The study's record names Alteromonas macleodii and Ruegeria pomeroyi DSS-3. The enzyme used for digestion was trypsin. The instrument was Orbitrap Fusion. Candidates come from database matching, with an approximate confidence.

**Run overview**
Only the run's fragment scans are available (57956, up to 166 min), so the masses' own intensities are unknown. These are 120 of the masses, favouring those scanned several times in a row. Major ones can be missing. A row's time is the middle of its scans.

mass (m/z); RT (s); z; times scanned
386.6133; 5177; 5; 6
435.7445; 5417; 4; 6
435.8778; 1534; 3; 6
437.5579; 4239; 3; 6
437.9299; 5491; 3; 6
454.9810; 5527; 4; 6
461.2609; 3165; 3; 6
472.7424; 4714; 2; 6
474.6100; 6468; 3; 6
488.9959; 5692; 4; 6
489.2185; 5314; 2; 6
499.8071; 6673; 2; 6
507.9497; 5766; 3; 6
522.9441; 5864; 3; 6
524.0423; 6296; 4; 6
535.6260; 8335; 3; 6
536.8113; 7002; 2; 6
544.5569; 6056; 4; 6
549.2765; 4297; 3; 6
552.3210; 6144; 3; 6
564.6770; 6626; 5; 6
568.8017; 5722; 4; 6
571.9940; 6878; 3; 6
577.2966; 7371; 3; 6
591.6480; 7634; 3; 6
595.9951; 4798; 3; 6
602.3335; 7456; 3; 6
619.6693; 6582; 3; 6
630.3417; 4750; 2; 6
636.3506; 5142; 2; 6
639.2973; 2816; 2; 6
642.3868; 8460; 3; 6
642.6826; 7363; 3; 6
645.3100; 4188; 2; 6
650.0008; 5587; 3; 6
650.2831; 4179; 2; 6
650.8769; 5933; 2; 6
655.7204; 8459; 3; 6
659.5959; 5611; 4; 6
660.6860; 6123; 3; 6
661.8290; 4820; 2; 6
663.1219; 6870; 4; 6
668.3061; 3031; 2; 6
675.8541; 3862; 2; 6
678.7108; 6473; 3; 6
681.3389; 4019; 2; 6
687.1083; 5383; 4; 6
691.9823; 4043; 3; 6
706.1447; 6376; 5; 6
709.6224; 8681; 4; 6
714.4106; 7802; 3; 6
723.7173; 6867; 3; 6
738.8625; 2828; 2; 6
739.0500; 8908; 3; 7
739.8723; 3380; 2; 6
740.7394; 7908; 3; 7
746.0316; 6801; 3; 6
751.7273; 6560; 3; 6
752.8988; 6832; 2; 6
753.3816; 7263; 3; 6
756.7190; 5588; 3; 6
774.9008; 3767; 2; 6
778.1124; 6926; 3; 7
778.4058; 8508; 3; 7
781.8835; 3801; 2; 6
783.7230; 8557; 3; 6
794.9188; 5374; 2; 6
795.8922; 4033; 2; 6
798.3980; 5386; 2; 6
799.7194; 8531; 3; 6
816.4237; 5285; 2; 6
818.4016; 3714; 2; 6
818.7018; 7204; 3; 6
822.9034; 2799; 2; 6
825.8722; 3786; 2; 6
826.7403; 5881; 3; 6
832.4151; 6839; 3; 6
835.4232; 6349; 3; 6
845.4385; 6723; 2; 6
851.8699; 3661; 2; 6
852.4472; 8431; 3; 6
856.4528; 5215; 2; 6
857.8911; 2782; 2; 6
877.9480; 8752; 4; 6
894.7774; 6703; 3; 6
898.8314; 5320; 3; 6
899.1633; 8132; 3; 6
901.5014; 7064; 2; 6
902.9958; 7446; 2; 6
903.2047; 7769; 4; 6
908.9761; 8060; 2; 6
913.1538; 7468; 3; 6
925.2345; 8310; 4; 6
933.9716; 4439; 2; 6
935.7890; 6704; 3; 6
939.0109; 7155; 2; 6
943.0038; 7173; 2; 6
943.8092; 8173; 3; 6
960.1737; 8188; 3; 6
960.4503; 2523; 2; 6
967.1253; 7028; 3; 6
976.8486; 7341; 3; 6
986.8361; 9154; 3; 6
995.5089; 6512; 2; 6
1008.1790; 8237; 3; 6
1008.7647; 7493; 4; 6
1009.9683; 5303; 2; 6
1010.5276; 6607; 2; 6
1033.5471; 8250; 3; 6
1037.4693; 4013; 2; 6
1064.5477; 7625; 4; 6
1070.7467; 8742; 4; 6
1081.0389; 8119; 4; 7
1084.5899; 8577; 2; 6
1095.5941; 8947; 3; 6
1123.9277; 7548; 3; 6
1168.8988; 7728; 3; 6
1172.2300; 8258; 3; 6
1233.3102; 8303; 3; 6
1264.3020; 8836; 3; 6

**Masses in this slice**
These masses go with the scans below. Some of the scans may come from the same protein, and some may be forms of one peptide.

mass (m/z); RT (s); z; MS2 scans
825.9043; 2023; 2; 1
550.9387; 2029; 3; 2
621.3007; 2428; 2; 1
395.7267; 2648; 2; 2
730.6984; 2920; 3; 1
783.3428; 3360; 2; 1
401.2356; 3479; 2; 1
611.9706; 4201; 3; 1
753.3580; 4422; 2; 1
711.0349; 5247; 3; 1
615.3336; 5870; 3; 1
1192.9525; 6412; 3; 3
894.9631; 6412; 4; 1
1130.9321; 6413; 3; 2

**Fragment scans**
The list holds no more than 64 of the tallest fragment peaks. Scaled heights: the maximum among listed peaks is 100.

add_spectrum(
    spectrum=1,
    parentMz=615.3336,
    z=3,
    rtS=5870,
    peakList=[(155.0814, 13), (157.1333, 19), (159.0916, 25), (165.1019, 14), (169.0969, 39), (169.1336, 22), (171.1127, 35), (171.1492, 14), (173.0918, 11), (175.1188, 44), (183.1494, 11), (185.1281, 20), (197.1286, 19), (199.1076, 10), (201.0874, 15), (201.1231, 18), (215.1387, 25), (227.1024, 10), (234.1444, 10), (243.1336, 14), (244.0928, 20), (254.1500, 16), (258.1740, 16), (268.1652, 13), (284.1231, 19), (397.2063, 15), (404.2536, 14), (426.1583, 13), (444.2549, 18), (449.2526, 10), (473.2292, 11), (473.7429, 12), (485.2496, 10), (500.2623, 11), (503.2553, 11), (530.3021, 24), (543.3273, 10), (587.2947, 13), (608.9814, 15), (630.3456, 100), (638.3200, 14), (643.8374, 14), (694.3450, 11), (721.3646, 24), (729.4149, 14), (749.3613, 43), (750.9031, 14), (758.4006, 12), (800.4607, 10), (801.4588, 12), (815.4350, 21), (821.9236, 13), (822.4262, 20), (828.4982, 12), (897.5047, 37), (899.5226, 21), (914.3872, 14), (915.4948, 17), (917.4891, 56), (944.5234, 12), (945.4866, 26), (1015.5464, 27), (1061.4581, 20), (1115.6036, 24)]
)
Peptide call: no confident match

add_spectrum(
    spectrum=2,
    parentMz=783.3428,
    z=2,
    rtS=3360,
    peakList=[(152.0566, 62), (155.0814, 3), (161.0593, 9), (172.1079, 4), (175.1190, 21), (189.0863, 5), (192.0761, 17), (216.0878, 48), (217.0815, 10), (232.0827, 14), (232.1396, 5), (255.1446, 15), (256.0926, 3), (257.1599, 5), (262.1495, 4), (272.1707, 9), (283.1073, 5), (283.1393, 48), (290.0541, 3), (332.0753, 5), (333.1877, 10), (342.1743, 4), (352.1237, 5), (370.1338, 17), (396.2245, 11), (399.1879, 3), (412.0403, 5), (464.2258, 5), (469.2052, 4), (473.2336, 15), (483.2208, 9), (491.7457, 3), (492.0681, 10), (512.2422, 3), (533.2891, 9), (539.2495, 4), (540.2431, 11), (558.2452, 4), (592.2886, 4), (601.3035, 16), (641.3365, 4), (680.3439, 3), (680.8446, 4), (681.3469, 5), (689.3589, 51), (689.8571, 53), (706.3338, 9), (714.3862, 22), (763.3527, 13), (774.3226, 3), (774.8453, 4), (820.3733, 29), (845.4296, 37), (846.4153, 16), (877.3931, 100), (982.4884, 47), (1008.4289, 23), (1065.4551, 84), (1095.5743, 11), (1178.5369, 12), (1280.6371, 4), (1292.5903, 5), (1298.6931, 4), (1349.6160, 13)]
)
Peptide call: SEGGGLGMGGGGGGAMTGR (99%)
Assigned peaks: 175.1190 is y1, 189.0863 is a2, 217.0815 is b2, 232.1396 is y2, 256.0926 is b3-18, 333.1877 is y3, 370.1338 is b5-18, 464.2258 is y4, 483.2208 is b6-18, 540.2431 is b7-18, 558.2452 is b7, 592.2886 is y6, 706.3338 is y8, 763.3527 is y9, 820.3733 is y10, 877.3931 is y11, 1008.4289 is y12, 1065.4551 is y13, 1178.5369 is y14, 1292.5903 is y16, 1349.6160 is y17
Probably co-isolated: ADPGQLHMISNQPR (2+, m/z 782.39): 272.1707 is y2, 469.2052 is b5, 601.3035 is y5, 714.3862 is y6, 845.4296 is y7, 982.4884 is y8, 1095.5743 is y9

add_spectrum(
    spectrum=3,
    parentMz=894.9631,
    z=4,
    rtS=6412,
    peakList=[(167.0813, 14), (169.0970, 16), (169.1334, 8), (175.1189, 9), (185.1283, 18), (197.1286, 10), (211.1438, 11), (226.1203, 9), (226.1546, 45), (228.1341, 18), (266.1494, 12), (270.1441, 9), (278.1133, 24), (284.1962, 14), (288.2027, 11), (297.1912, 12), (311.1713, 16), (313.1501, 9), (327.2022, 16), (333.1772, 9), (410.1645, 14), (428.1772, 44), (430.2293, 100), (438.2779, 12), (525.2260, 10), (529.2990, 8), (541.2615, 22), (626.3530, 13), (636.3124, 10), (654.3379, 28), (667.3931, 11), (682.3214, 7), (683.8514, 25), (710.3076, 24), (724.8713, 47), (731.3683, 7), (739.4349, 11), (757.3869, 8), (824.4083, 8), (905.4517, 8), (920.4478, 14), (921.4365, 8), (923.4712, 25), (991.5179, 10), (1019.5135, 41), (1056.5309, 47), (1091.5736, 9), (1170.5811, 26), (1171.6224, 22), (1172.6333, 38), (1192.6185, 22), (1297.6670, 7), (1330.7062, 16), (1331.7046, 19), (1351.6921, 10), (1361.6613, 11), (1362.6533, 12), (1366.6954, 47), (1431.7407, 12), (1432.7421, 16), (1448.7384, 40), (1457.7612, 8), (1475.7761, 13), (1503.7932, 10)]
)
Peptide call: LGVPAPATSEPATPSVPAGSDLLPPSAGDNAPLVPKAD (90%)
Assigned peaks: 226.1203 is int PAG, 266.1494 is int PAP, 270.1441 is int PAT, 297.1912 is int PKA, 313.1501 is int PAGS, 333.1772 is y3, 428.1772 is int PAGSD, 430.2293 is y4, 529.2990 is y5, 541.2615 is int PAGSDL, 724.8713 is y15^2, 739.4349 is y7, 1091.5736 is b12, 1192.6185 is b13, 1351.6921 is y14, 1448.7384 is y15, 1457.7612 is b16-18, 1475.7761 is b16
Probably co-isolated: GGYFPVNPIDEAQDLR (2+, m/z 895.94): 175.1189 is y1, 278.1133 is b3, 288.2027 is y2, 731.3683 is y6, 1056.5309 is y9, 1170.5811 is y10, 1366.6954 is y12

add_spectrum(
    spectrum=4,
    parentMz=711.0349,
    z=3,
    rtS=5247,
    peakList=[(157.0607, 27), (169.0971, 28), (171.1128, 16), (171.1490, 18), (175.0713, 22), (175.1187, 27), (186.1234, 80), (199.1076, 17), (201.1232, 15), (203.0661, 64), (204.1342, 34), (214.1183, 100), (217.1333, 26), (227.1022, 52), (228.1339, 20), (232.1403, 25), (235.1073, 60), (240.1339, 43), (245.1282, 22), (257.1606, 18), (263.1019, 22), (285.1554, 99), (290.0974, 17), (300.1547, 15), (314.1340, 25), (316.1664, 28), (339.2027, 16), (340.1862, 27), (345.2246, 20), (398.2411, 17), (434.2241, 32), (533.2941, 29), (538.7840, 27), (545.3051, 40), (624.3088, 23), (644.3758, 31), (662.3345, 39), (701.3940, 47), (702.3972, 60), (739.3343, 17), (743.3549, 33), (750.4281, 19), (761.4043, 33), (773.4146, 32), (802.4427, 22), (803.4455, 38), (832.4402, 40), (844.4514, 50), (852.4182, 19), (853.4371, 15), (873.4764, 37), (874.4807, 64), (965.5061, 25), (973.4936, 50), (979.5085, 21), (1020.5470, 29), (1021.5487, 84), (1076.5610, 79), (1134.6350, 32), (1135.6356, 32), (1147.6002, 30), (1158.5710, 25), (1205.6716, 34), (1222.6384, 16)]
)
Peptide call: SDSPEIVQKAPFAVEVTEGK (99%)
Assigned peaks: 175.0713 is a2, 186.1234 is y2-18, 203.0661 is b2, 204.1342 is y2, 290.0974 is b3, 300.1547 is int AVE, 314.1340 is int SPE, 316.1664 is int APF, 340.1862 is int PEI, 434.2241 is y4, 533.2941 is y5, 538.7840 is y10^2, 662.3345 is y6, 761.4043 is y7, 832.4402 is y8, 979.5085 is y9, 1076.5610 is y10, 1147.6002 is y11
Probably co-isolated: VVGTVLLDGTAYGR (2+, m/z 710.89): 175.1187 is y1, 232.1403 is y2, 624.3088 is y6, 739.3343 is y7, 852.4182 is y8, 965.5061 is y9, 1222.6384 is y12

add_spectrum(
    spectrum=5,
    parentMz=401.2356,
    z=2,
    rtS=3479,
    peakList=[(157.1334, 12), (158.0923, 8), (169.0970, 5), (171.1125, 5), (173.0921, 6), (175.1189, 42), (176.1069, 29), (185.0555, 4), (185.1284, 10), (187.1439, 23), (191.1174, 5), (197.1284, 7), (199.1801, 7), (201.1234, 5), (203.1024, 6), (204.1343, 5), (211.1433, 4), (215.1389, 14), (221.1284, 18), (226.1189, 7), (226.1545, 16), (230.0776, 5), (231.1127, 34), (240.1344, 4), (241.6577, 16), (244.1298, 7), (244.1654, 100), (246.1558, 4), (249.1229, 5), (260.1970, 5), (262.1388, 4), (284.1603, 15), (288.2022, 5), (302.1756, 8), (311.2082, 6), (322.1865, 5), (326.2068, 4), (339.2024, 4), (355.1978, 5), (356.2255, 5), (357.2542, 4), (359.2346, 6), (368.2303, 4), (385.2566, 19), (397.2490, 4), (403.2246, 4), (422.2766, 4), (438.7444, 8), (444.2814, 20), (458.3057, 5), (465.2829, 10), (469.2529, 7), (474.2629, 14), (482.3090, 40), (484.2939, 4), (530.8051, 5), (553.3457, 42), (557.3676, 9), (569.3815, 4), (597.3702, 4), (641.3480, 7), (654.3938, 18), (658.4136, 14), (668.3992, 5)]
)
Peptide call: FTAPPLR (99%)
Assigned peaks: 158.0923 is y1-17, 175.1189 is y1, 221.1284 is a2, 231.1127 is b2-18, 241.6577 is y4^2, 249.1229 is b2, 288.2022 is y2, 368.2303 is y3-17, 385.2566 is y3, 465.2829 is y4-17, 482.3090 is y4, 553.3457 is y5, 654.3938 is y6

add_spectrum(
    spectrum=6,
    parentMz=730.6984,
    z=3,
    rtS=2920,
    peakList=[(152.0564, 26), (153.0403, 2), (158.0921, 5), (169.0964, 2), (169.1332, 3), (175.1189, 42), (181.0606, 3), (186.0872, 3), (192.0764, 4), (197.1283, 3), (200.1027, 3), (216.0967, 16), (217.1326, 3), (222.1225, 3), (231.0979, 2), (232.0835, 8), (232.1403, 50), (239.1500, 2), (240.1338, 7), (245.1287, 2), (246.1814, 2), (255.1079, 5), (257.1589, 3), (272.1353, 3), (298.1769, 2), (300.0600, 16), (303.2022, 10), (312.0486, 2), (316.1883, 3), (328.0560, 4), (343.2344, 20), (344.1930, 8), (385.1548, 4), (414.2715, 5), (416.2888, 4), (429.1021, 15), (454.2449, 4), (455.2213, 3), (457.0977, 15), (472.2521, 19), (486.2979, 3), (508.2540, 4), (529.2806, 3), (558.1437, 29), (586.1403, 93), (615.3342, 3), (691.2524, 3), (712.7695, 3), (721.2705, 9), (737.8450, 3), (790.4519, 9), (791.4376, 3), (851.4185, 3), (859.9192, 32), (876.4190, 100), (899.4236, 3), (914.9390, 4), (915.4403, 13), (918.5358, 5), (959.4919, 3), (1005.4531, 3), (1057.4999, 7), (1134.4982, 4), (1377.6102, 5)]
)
Peptide call: SQKQPFC(cam)DGSHKGTAFAPVK (99%)
Assigned peaks: 216.0967 is b2, 246.1814 is y2, 343.2344 is y3, 344.1930 is b3, 414.2715 is y4, 454.2449 is b4-18, 455.2213 is b4-17, 472.2521 is b4, 790.4519 is y8, 859.9192 is y16^2, 914.9390 is y17-18^2, 918.5358 is y9

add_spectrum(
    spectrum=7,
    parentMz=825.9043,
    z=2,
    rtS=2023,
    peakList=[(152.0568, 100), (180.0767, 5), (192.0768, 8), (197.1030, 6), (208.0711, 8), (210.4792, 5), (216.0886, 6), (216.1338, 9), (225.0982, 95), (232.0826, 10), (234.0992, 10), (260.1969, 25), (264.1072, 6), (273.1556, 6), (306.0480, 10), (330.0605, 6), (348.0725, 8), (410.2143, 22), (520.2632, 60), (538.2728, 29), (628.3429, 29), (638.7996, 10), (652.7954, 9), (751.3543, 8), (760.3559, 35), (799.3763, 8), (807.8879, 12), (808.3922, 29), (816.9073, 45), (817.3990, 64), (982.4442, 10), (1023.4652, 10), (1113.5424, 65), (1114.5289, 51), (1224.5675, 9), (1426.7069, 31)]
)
Peptide call: HSGKQPLC(cam)DGSHSKL (99%)
Assigned peaks: 197.1030 is a2, 216.1338 is int SK, 225.0982 is b2, 260.1969 is y2, 264.1072 is b3-18, 273.1556 is int SGK, 410.2143 is b4, 520.2632 is b5-18, 538.2728 is b5, 628.3429 is y6, 652.7954 is b12^2, 751.3543 is b14-18^2, 760.3559 is b14^2, 816.9073 is p-18^2, 817.3990 is p-17^2, 1023.4652 is b9, 1113.5424 is y10, 1224.5675 is y11-17, 1426.7069 is y13

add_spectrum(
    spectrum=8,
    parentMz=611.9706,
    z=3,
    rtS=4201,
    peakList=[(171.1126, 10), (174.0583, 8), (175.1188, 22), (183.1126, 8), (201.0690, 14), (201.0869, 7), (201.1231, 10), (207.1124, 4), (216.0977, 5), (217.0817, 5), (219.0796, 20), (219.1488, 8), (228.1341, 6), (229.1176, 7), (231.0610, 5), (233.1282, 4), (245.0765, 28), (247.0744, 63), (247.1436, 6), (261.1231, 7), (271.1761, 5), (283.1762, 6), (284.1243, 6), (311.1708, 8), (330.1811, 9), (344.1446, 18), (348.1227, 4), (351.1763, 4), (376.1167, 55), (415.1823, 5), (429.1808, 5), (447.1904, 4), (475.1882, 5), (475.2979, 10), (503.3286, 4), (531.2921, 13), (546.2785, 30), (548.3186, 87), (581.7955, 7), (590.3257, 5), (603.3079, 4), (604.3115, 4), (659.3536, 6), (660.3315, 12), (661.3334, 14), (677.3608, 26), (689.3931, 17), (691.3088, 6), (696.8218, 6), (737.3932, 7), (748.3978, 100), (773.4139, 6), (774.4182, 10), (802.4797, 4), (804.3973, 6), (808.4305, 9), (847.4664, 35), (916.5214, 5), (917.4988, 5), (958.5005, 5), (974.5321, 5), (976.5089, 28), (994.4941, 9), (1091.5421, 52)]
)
Peptide call: LGGTIDDAPGEAFDKTAR (99%)
Assigned peaks: 171.1126 is b2, 175.1188 is y1, 216.0977 is int GGT, 228.1341 is b3, 284.1243 is int DAP, 311.1708 is b4-18, 344.1446 is int IDD, 415.1823 is int IDDA, 475.2979 is y4, 546.2785 is y10^2, 581.7955 is y11^2, 590.3257 is y5, 696.8218 is y13^2, 737.3932 is y6, 808.4305 is y7, 994.4941 is y9, 1091.5421 is y10
Probably co-isolated: MDEVAEPYIR (2+, m/z 611.79): 247.0744 is b2, 376.1167 is b3, 475.1882 is b4, 548.3186 is y4, 677.3608 is y5, 748.3978 is y6, 847.4664 is y7, 976.5089 is y8

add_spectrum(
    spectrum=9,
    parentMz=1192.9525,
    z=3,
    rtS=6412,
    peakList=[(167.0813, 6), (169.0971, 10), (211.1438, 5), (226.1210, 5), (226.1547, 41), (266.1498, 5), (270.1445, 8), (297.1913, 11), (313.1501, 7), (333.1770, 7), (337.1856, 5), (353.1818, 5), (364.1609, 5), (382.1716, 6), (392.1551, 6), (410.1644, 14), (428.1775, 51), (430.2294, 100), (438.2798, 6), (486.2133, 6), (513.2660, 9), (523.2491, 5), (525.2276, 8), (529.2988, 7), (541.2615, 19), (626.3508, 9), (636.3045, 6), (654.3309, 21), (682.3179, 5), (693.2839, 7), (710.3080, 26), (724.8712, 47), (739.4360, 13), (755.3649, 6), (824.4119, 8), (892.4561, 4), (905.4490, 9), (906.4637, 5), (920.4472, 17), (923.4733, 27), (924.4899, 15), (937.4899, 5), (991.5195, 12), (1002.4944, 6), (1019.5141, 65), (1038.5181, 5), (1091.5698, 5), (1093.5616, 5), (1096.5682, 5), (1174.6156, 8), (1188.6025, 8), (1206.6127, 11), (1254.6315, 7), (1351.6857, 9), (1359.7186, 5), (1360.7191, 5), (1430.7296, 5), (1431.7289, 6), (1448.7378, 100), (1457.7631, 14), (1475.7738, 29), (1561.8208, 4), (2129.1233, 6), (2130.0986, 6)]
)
Same neutral mass as scan 3, at another charge and at about the same time. Recurring here: scan 3's b16, y3, y4, y5, y7, y14, y15 and y15^2.
Peptide call: LGVPAPATSEPATPSVPAGSDLLPPSAGDNAPLVPKAD (90%)
Assigned peaks: 169.0971 is int PA, 211.1438 is int LP, 226.1547 is int PK, 266.1498 is int PAP, 270.1445 is int PAT, 297.1913 is int PKA, 313.1501 is int PAGS, 333.1770 is y3, 337.1856 is int PAPA, 353.1818 is int PPSA, 428.1775 is int PAGSD, 430.2294 is y4, 525.2276 is int PPSAGD, 529.2988 is y5, 541.2615 is int PAGSDL, 724.8712 is y15^2, 739.4360 is y7, 1091.5698 is b12, 1096.5682 is y11, 1174.6156 is b13-18, 1254.6315 is y13, 1351.6857 is y14, 1430.7296 is y15-18, 1431.7289 is y15-18+i, 1448.7378 is y15, 1457.7631 is b16-18, 1475.7738 is b16, 1561.8208 is y16, 2129.1233 is b23

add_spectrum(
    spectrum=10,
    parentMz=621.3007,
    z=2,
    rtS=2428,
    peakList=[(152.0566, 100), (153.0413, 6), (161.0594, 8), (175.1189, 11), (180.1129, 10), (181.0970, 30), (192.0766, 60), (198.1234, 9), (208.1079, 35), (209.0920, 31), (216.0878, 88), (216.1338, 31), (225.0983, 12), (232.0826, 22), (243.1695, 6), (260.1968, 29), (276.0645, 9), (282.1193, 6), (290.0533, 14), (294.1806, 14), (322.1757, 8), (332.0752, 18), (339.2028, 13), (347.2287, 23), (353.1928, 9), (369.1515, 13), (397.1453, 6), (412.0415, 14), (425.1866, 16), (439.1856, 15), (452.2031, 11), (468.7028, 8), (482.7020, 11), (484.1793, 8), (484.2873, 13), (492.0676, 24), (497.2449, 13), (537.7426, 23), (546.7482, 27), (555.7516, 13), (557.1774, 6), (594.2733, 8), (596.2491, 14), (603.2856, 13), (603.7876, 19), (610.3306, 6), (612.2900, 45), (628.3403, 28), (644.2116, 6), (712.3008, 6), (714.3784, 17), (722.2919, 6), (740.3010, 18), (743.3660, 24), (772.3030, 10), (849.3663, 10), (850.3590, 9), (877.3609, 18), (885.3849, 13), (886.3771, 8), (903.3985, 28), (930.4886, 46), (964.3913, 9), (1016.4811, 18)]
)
Compared with scan 7, the neutral mass is about 409.21 Da lighter. Shared peaks include scan 7's y2 and y6. Shifted by that mass, divided by the ion's charge: scan 7's b14^2 to 555.7516 (b10^2 here).
Peptide call: QPLC(cam)DGSHSKL (99%)
Assigned peaks: 198.1234 is a2, 208.1079 is b2-18, 209.0920 is b2-17, 243.1695 is y2-17, 260.1968 is y2, 282.1193 is int GSH, 322.1757 is b3-17, 339.2028 is b3, 347.2287 is y3, 353.1928 is int HSK, 369.1515 is int GSHS, 397.1453 is int DGSH, 439.1856 is b8-18^2, 452.2031 is y8^2, 482.7020 is b9-18^2, 484.2873 is y4, 546.7482 is b10-18^2, 555.7516 is b10^2, 596.2491 is b5-18, 610.3306 is y6-18, 612.2900 is p-18^2, 628.3403 is y6, 740.3010 is b7-18, 743.3660 is y7, 877.3609 is b8-18, 885.3849 is y8-18, 886.3771 is y8-17, 903.3985 is y8, 964.3913 is b9-18, 1016.4811 is y9

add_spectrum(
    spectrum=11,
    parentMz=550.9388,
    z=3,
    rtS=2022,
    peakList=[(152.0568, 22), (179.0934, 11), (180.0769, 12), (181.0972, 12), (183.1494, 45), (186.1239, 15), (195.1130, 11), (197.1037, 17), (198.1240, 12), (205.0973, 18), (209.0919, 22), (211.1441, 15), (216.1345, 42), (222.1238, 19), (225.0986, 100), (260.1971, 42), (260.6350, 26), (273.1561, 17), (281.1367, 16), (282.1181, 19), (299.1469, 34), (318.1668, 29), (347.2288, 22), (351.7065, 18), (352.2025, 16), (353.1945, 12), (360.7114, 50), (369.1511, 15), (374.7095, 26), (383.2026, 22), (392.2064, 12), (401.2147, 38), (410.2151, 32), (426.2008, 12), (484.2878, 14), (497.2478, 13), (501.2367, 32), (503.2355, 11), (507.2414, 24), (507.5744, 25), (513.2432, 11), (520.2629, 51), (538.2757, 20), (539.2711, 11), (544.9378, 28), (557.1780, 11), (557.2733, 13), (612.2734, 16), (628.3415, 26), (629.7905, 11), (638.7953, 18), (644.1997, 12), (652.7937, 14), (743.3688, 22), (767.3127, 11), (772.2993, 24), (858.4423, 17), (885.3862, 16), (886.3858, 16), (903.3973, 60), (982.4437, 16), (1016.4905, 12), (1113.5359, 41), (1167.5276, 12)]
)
Same neutral mass as scan 7, at another charge and at about the same time. The peaks in common include that scan's b2, b4, b5, b12^2, y2, y6 and y10.
Peptide call: HSGKQPLC(cam)DGSHSKL (99%)
Assigned peaks: 183.1494 is int PL-28, 186.1239 is int GK, 197.1037 is a2, 198.1240 is int SK-18, 211.1441 is int PL, 216.1345 is int SK, 225.0986 is b2, 260.1971 is y2, 260.6350 is b5-18^2, 273.1561 is int SGK, 282.1181 is b3, 318.1668 is b6^2, 347.2288 is y3, 353.1945 is int HSK, 369.1511 is int GSHS, 374.7095 is b7^2, 392.2064 is b4-18, 401.2147 is int SGKQ, 410.2151 is b4, 484.2878 is y4, 503.2355 is b9-18^2, 520.2629 is b5-18, 538.2757 is b5, 544.9378 is p-18^3, 557.2733 is y10^2, 628.3415 is y6, 652.7937 is b12^2, 743.3688 is y7, 885.3862 is y8-18, 886.3858 is y8-18+i, 903.3973 is y8, 1016.4905 is y9, 1113.5359 is y10, 1167.5276 is b11

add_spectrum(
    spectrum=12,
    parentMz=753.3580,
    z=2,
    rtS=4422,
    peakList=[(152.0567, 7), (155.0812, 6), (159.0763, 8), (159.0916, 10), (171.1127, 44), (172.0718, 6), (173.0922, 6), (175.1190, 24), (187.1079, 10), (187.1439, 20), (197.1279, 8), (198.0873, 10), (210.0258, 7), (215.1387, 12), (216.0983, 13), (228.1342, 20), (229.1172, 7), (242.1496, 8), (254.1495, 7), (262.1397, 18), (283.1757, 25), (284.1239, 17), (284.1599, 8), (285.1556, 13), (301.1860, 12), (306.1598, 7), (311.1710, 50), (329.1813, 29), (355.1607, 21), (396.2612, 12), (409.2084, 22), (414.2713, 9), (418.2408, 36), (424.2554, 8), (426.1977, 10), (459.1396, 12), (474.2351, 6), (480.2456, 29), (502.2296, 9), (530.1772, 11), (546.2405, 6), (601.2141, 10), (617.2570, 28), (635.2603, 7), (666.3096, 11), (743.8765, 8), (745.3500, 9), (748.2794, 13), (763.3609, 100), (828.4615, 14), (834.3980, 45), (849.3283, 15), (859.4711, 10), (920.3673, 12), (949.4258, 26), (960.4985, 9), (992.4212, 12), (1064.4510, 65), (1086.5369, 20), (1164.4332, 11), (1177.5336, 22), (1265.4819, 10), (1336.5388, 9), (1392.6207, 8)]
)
Compared with scan 8, the neutral mass is about 328.19 Da lighter. Shared peaks include scan 8's b2 and b3. Moved by the same mass: that scan's y5 to 262.1397 (y2 here), y6 to 409.2084 (y3 here), y7 to 480.2456 (y4 here), y9 to 666.3096 (y6 here), y10 to 763.3609 (y7 here).
Peptide call: LGGTIDDAPGEAFDK (99%)
Assigned peaks: 155.0812 is int PG, 159.0763 is int GT, 171.1127 is b2, 187.1439 is int TI-28, 197.1279 is int TI-18, 198.0873 is int GGT-18, 215.1387 is int TI, 216.0983 is int GGT, 228.1342 is b3, 229.1172 is int ID, 262.1397 is y2, 284.1239 is int DAP, 301.1860 is a4, 311.1710 is b4-18, 329.1813 is b4, 355.1607 is int APGE, 409.2084 is y3, 424.2554 is b5-18, 480.2456 is y4, 502.2296 is int PGEAF, 617.2570 is int PGEAFD, 666.3096 is y6, 745.3500 is y7-18, 763.3609 is y7, 834.3980 is y8, 949.4258 is y9, 1064.4510 is y10, 1177.5336 is y11, 1392.6207 is y14

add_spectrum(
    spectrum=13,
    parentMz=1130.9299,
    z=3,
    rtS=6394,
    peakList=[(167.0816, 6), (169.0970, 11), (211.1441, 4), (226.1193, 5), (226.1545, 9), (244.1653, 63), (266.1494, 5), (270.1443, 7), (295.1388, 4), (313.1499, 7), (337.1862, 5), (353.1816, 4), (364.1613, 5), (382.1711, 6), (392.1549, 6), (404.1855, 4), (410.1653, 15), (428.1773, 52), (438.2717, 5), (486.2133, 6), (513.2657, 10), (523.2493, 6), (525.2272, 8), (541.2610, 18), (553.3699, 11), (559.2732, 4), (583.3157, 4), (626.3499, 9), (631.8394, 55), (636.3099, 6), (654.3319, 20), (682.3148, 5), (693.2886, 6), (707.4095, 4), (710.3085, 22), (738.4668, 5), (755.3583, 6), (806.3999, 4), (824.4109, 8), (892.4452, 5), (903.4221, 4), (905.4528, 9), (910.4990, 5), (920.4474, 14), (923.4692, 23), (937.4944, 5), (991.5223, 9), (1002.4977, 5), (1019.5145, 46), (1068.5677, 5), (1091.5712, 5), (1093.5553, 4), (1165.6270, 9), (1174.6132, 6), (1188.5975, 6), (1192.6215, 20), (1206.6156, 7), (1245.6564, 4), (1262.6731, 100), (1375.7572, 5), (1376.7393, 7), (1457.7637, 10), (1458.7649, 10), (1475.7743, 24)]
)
Compared with scan 3, the neutral mass is about 186.06 Da lighter. Recurring here: scan 3's b12, b13 and b16. Shifted by that mass, divided by the ion's charge: scan 3's y7 to 553.3699 (y5 here), y14 to 1165.6270 (y12 here), y15 to 1262.6731 (y13 here), y15^2 to 631.8394 (y13^2 here).
Peptide call: LGVPAPATSEPATPSVPAGSDLLPPSAGDNAPLVPK (90%)
Assigned peaks: 169.0970 is int PA, 211.1441 is int LP, 226.1193 is int PAG, 226.1545 is y2-18, 244.1653 is y2, 266.1494 is int PAP, 270.1443 is int PAT, 313.1499 is int PAGS, 337.1862 is int PAPA, 353.1816 is int PPSA, 428.1773 is int PAGSD, 438.2717 is b5, 525.2272 is int PPSAGD, 541.2610 is int PAGSDL, 553.3699 is y5, 583.3157 is y12^2, 631.8394 is y13^2, 707.4095 is b8, 910.4990 is y9, 1068.5677 is y11, 1091.5712 is b12, 1165.6270 is y12, 1174.6132 is b13-18, 1192.6215 is b13, 1245.6564 is y13-17, 1262.6731 is y13, 1375.7572 is y14, 1457.7637 is b16-18, 1458.7649 is b16-18+i, 1475.7743 is b16

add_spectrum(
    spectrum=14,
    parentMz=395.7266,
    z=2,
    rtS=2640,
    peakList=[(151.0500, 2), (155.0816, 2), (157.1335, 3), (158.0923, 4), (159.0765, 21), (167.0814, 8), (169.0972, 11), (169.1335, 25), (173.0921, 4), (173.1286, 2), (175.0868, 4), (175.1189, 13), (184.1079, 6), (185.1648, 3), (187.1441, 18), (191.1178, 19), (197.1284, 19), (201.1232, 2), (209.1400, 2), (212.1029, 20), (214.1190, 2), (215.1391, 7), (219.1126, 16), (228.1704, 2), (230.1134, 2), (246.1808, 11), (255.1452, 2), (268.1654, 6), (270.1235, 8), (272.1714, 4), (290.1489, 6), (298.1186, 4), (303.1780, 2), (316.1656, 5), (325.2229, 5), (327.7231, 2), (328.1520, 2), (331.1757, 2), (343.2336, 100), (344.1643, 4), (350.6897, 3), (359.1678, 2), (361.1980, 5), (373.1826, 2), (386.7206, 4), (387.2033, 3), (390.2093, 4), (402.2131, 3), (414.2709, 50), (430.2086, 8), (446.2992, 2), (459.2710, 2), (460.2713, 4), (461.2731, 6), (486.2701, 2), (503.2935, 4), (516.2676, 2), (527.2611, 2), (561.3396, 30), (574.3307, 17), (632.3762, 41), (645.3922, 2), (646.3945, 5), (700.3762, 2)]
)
Against scan 6, this peptide measures about 1399.63 Da lighter. Shared peaks include that scan's y2, y3 and y4.
Peptide call: GTAFAPVK (99%)
Assigned peaks: 155.0816 is int TA-18, 159.0765 is b2, 169.0972 is int AP, 169.1335 is int PV-28, 173.0921 is int TA, 191.1178 is int AF-28, 197.1284 is int PV, 212.1029 is b3-18, 219.1126 is int AF, 228.1704 is y2-18, 230.1134 is b3, 246.1808 is y2, 268.1654 is int APV, 290.1489 is int AFA, 316.1656 is int FAP, 325.2229 is y3-18, 343.2336 is y3, 359.1678 is b4-18, 386.7206 is p-18^2, 387.2033 is int AFAP, 414.2709 is y4, 430.2086 is b5-18, 527.2611 is b6-18, 561.3396 is y5, 632.3762 is y6

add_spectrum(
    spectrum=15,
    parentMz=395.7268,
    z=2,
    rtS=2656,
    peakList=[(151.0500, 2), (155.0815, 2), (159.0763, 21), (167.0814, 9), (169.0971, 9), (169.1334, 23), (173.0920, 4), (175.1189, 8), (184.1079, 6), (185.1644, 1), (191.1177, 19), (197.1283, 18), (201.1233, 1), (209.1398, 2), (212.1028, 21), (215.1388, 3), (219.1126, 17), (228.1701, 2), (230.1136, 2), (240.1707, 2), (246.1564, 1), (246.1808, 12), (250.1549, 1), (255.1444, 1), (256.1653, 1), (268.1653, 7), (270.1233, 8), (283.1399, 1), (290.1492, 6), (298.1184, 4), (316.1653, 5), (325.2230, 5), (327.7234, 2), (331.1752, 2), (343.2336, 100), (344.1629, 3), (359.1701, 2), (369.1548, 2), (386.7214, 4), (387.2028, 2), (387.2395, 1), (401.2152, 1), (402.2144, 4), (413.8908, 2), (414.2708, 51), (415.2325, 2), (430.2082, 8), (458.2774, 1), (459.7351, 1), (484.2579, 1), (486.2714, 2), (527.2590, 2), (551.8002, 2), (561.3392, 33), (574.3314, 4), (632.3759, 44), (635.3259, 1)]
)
Same precursor as scan 14 and at about the same time. Shared peaks include that scan's b2, b3, y2, y3, y4, y5 and y6.
Peptide call: GTAFAPVK (99%)
Assigned peaks: 155.0815 is int TA-18, 159.0763 is b2, 169.0971 is int AP, 169.1334 is int PV-28, 173.0920 is int TA, 191.1177 is int AF-28, 197.1283 is int PV, 212.1028 is b3-18, 219.1126 is int AF, 228.1701 is y2-18, 230.1136 is b3, 246.1808 is y2, 268.1653 is int APV, 290.1492 is int AFA, 316.1653 is int FAP, 325.2230 is y3-18, 343.2336 is y3, 359.1701 is b4-18, 386.7214 is p-18^2, 387.2028 is int AFAP, 414.2708 is y4, 415.2325 is int FAPV, 430.2082 is b5-18, 527.2590 is b6-18, 561.3392 is y5, 632.3759 is y6

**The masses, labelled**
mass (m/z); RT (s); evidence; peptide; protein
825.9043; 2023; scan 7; HSGKQPLC(cam)DGSHSKL; Iron-binding zinc finger CDGSH type domain-containing protein (Q5LUV9)
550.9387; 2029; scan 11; HSGKQPLC(cam)DGSHSKL; Iron-binding zinc finger CDGSH type domain-containing protein (Q5LUV9)
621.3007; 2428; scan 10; QPLC(cam)DGSHSKL; Iron-binding zinc finger CDGSH type domain-containing protein (Q5LUV9)
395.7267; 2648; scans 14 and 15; GTAFAPVK; Iron-binding zinc finger CDGSH type domain-containing protein (Q5LUV9)
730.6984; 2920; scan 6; SQKQPFC(cam)DGSHKGTAFAPVK; Iron-binding zinc finger CDGSH type domain-containing protein (Q5LUV9)
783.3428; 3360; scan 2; SEGGGLGMGGGGGGAMTGR; secG
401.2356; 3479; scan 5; FTAPPLR; tsaD
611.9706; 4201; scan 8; LGGTIDDAPGEAFDKTAR; tsaD
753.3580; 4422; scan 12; LGGTIDDAPGEAFDK; tsaD
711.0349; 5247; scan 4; SDSPEIVQKAPFAVEVTEGK; Iron-binding zinc finger CDGSH type domain-containing protein (Q5LUV9)
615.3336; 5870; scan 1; not assigned; -
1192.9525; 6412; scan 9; LGVPAPATSEPATPSVPAGSDLLPPSAGDNAPLVPKAD; secG
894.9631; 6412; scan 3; LGVPAPATSEPATPSVPAGSDLLPPSAGDNAPLVPKAD; secG
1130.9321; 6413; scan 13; LGVPAPATSEPATPSVPAGSDLLPPSAGDNAPLVPK; secG

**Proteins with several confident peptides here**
- Scans 2, 3, 9 and 13: 3 peptides of Protein-export membrane protein SecG (secG, Q5LTU9). These scans cover residues 25-43 and 84-121 of its 121 residues.
- Scans 4, 6, 7, 10, 11, 14 and 15: 5 peptides of Iron-binding zinc finger CDGSH type domain-containing protein (SPO0943, Q5LUV9). These scans cover residues 2-21, 31-50 and 66-80 of its 80 residues.
- Scans 5, 8 and 12: 3 peptides of tRNA N6-adenosine threonylcarbamoyltransferase (tsaD, Q5LLR7). These scans cover residues 161-178 and 307-313 of its 365 residues.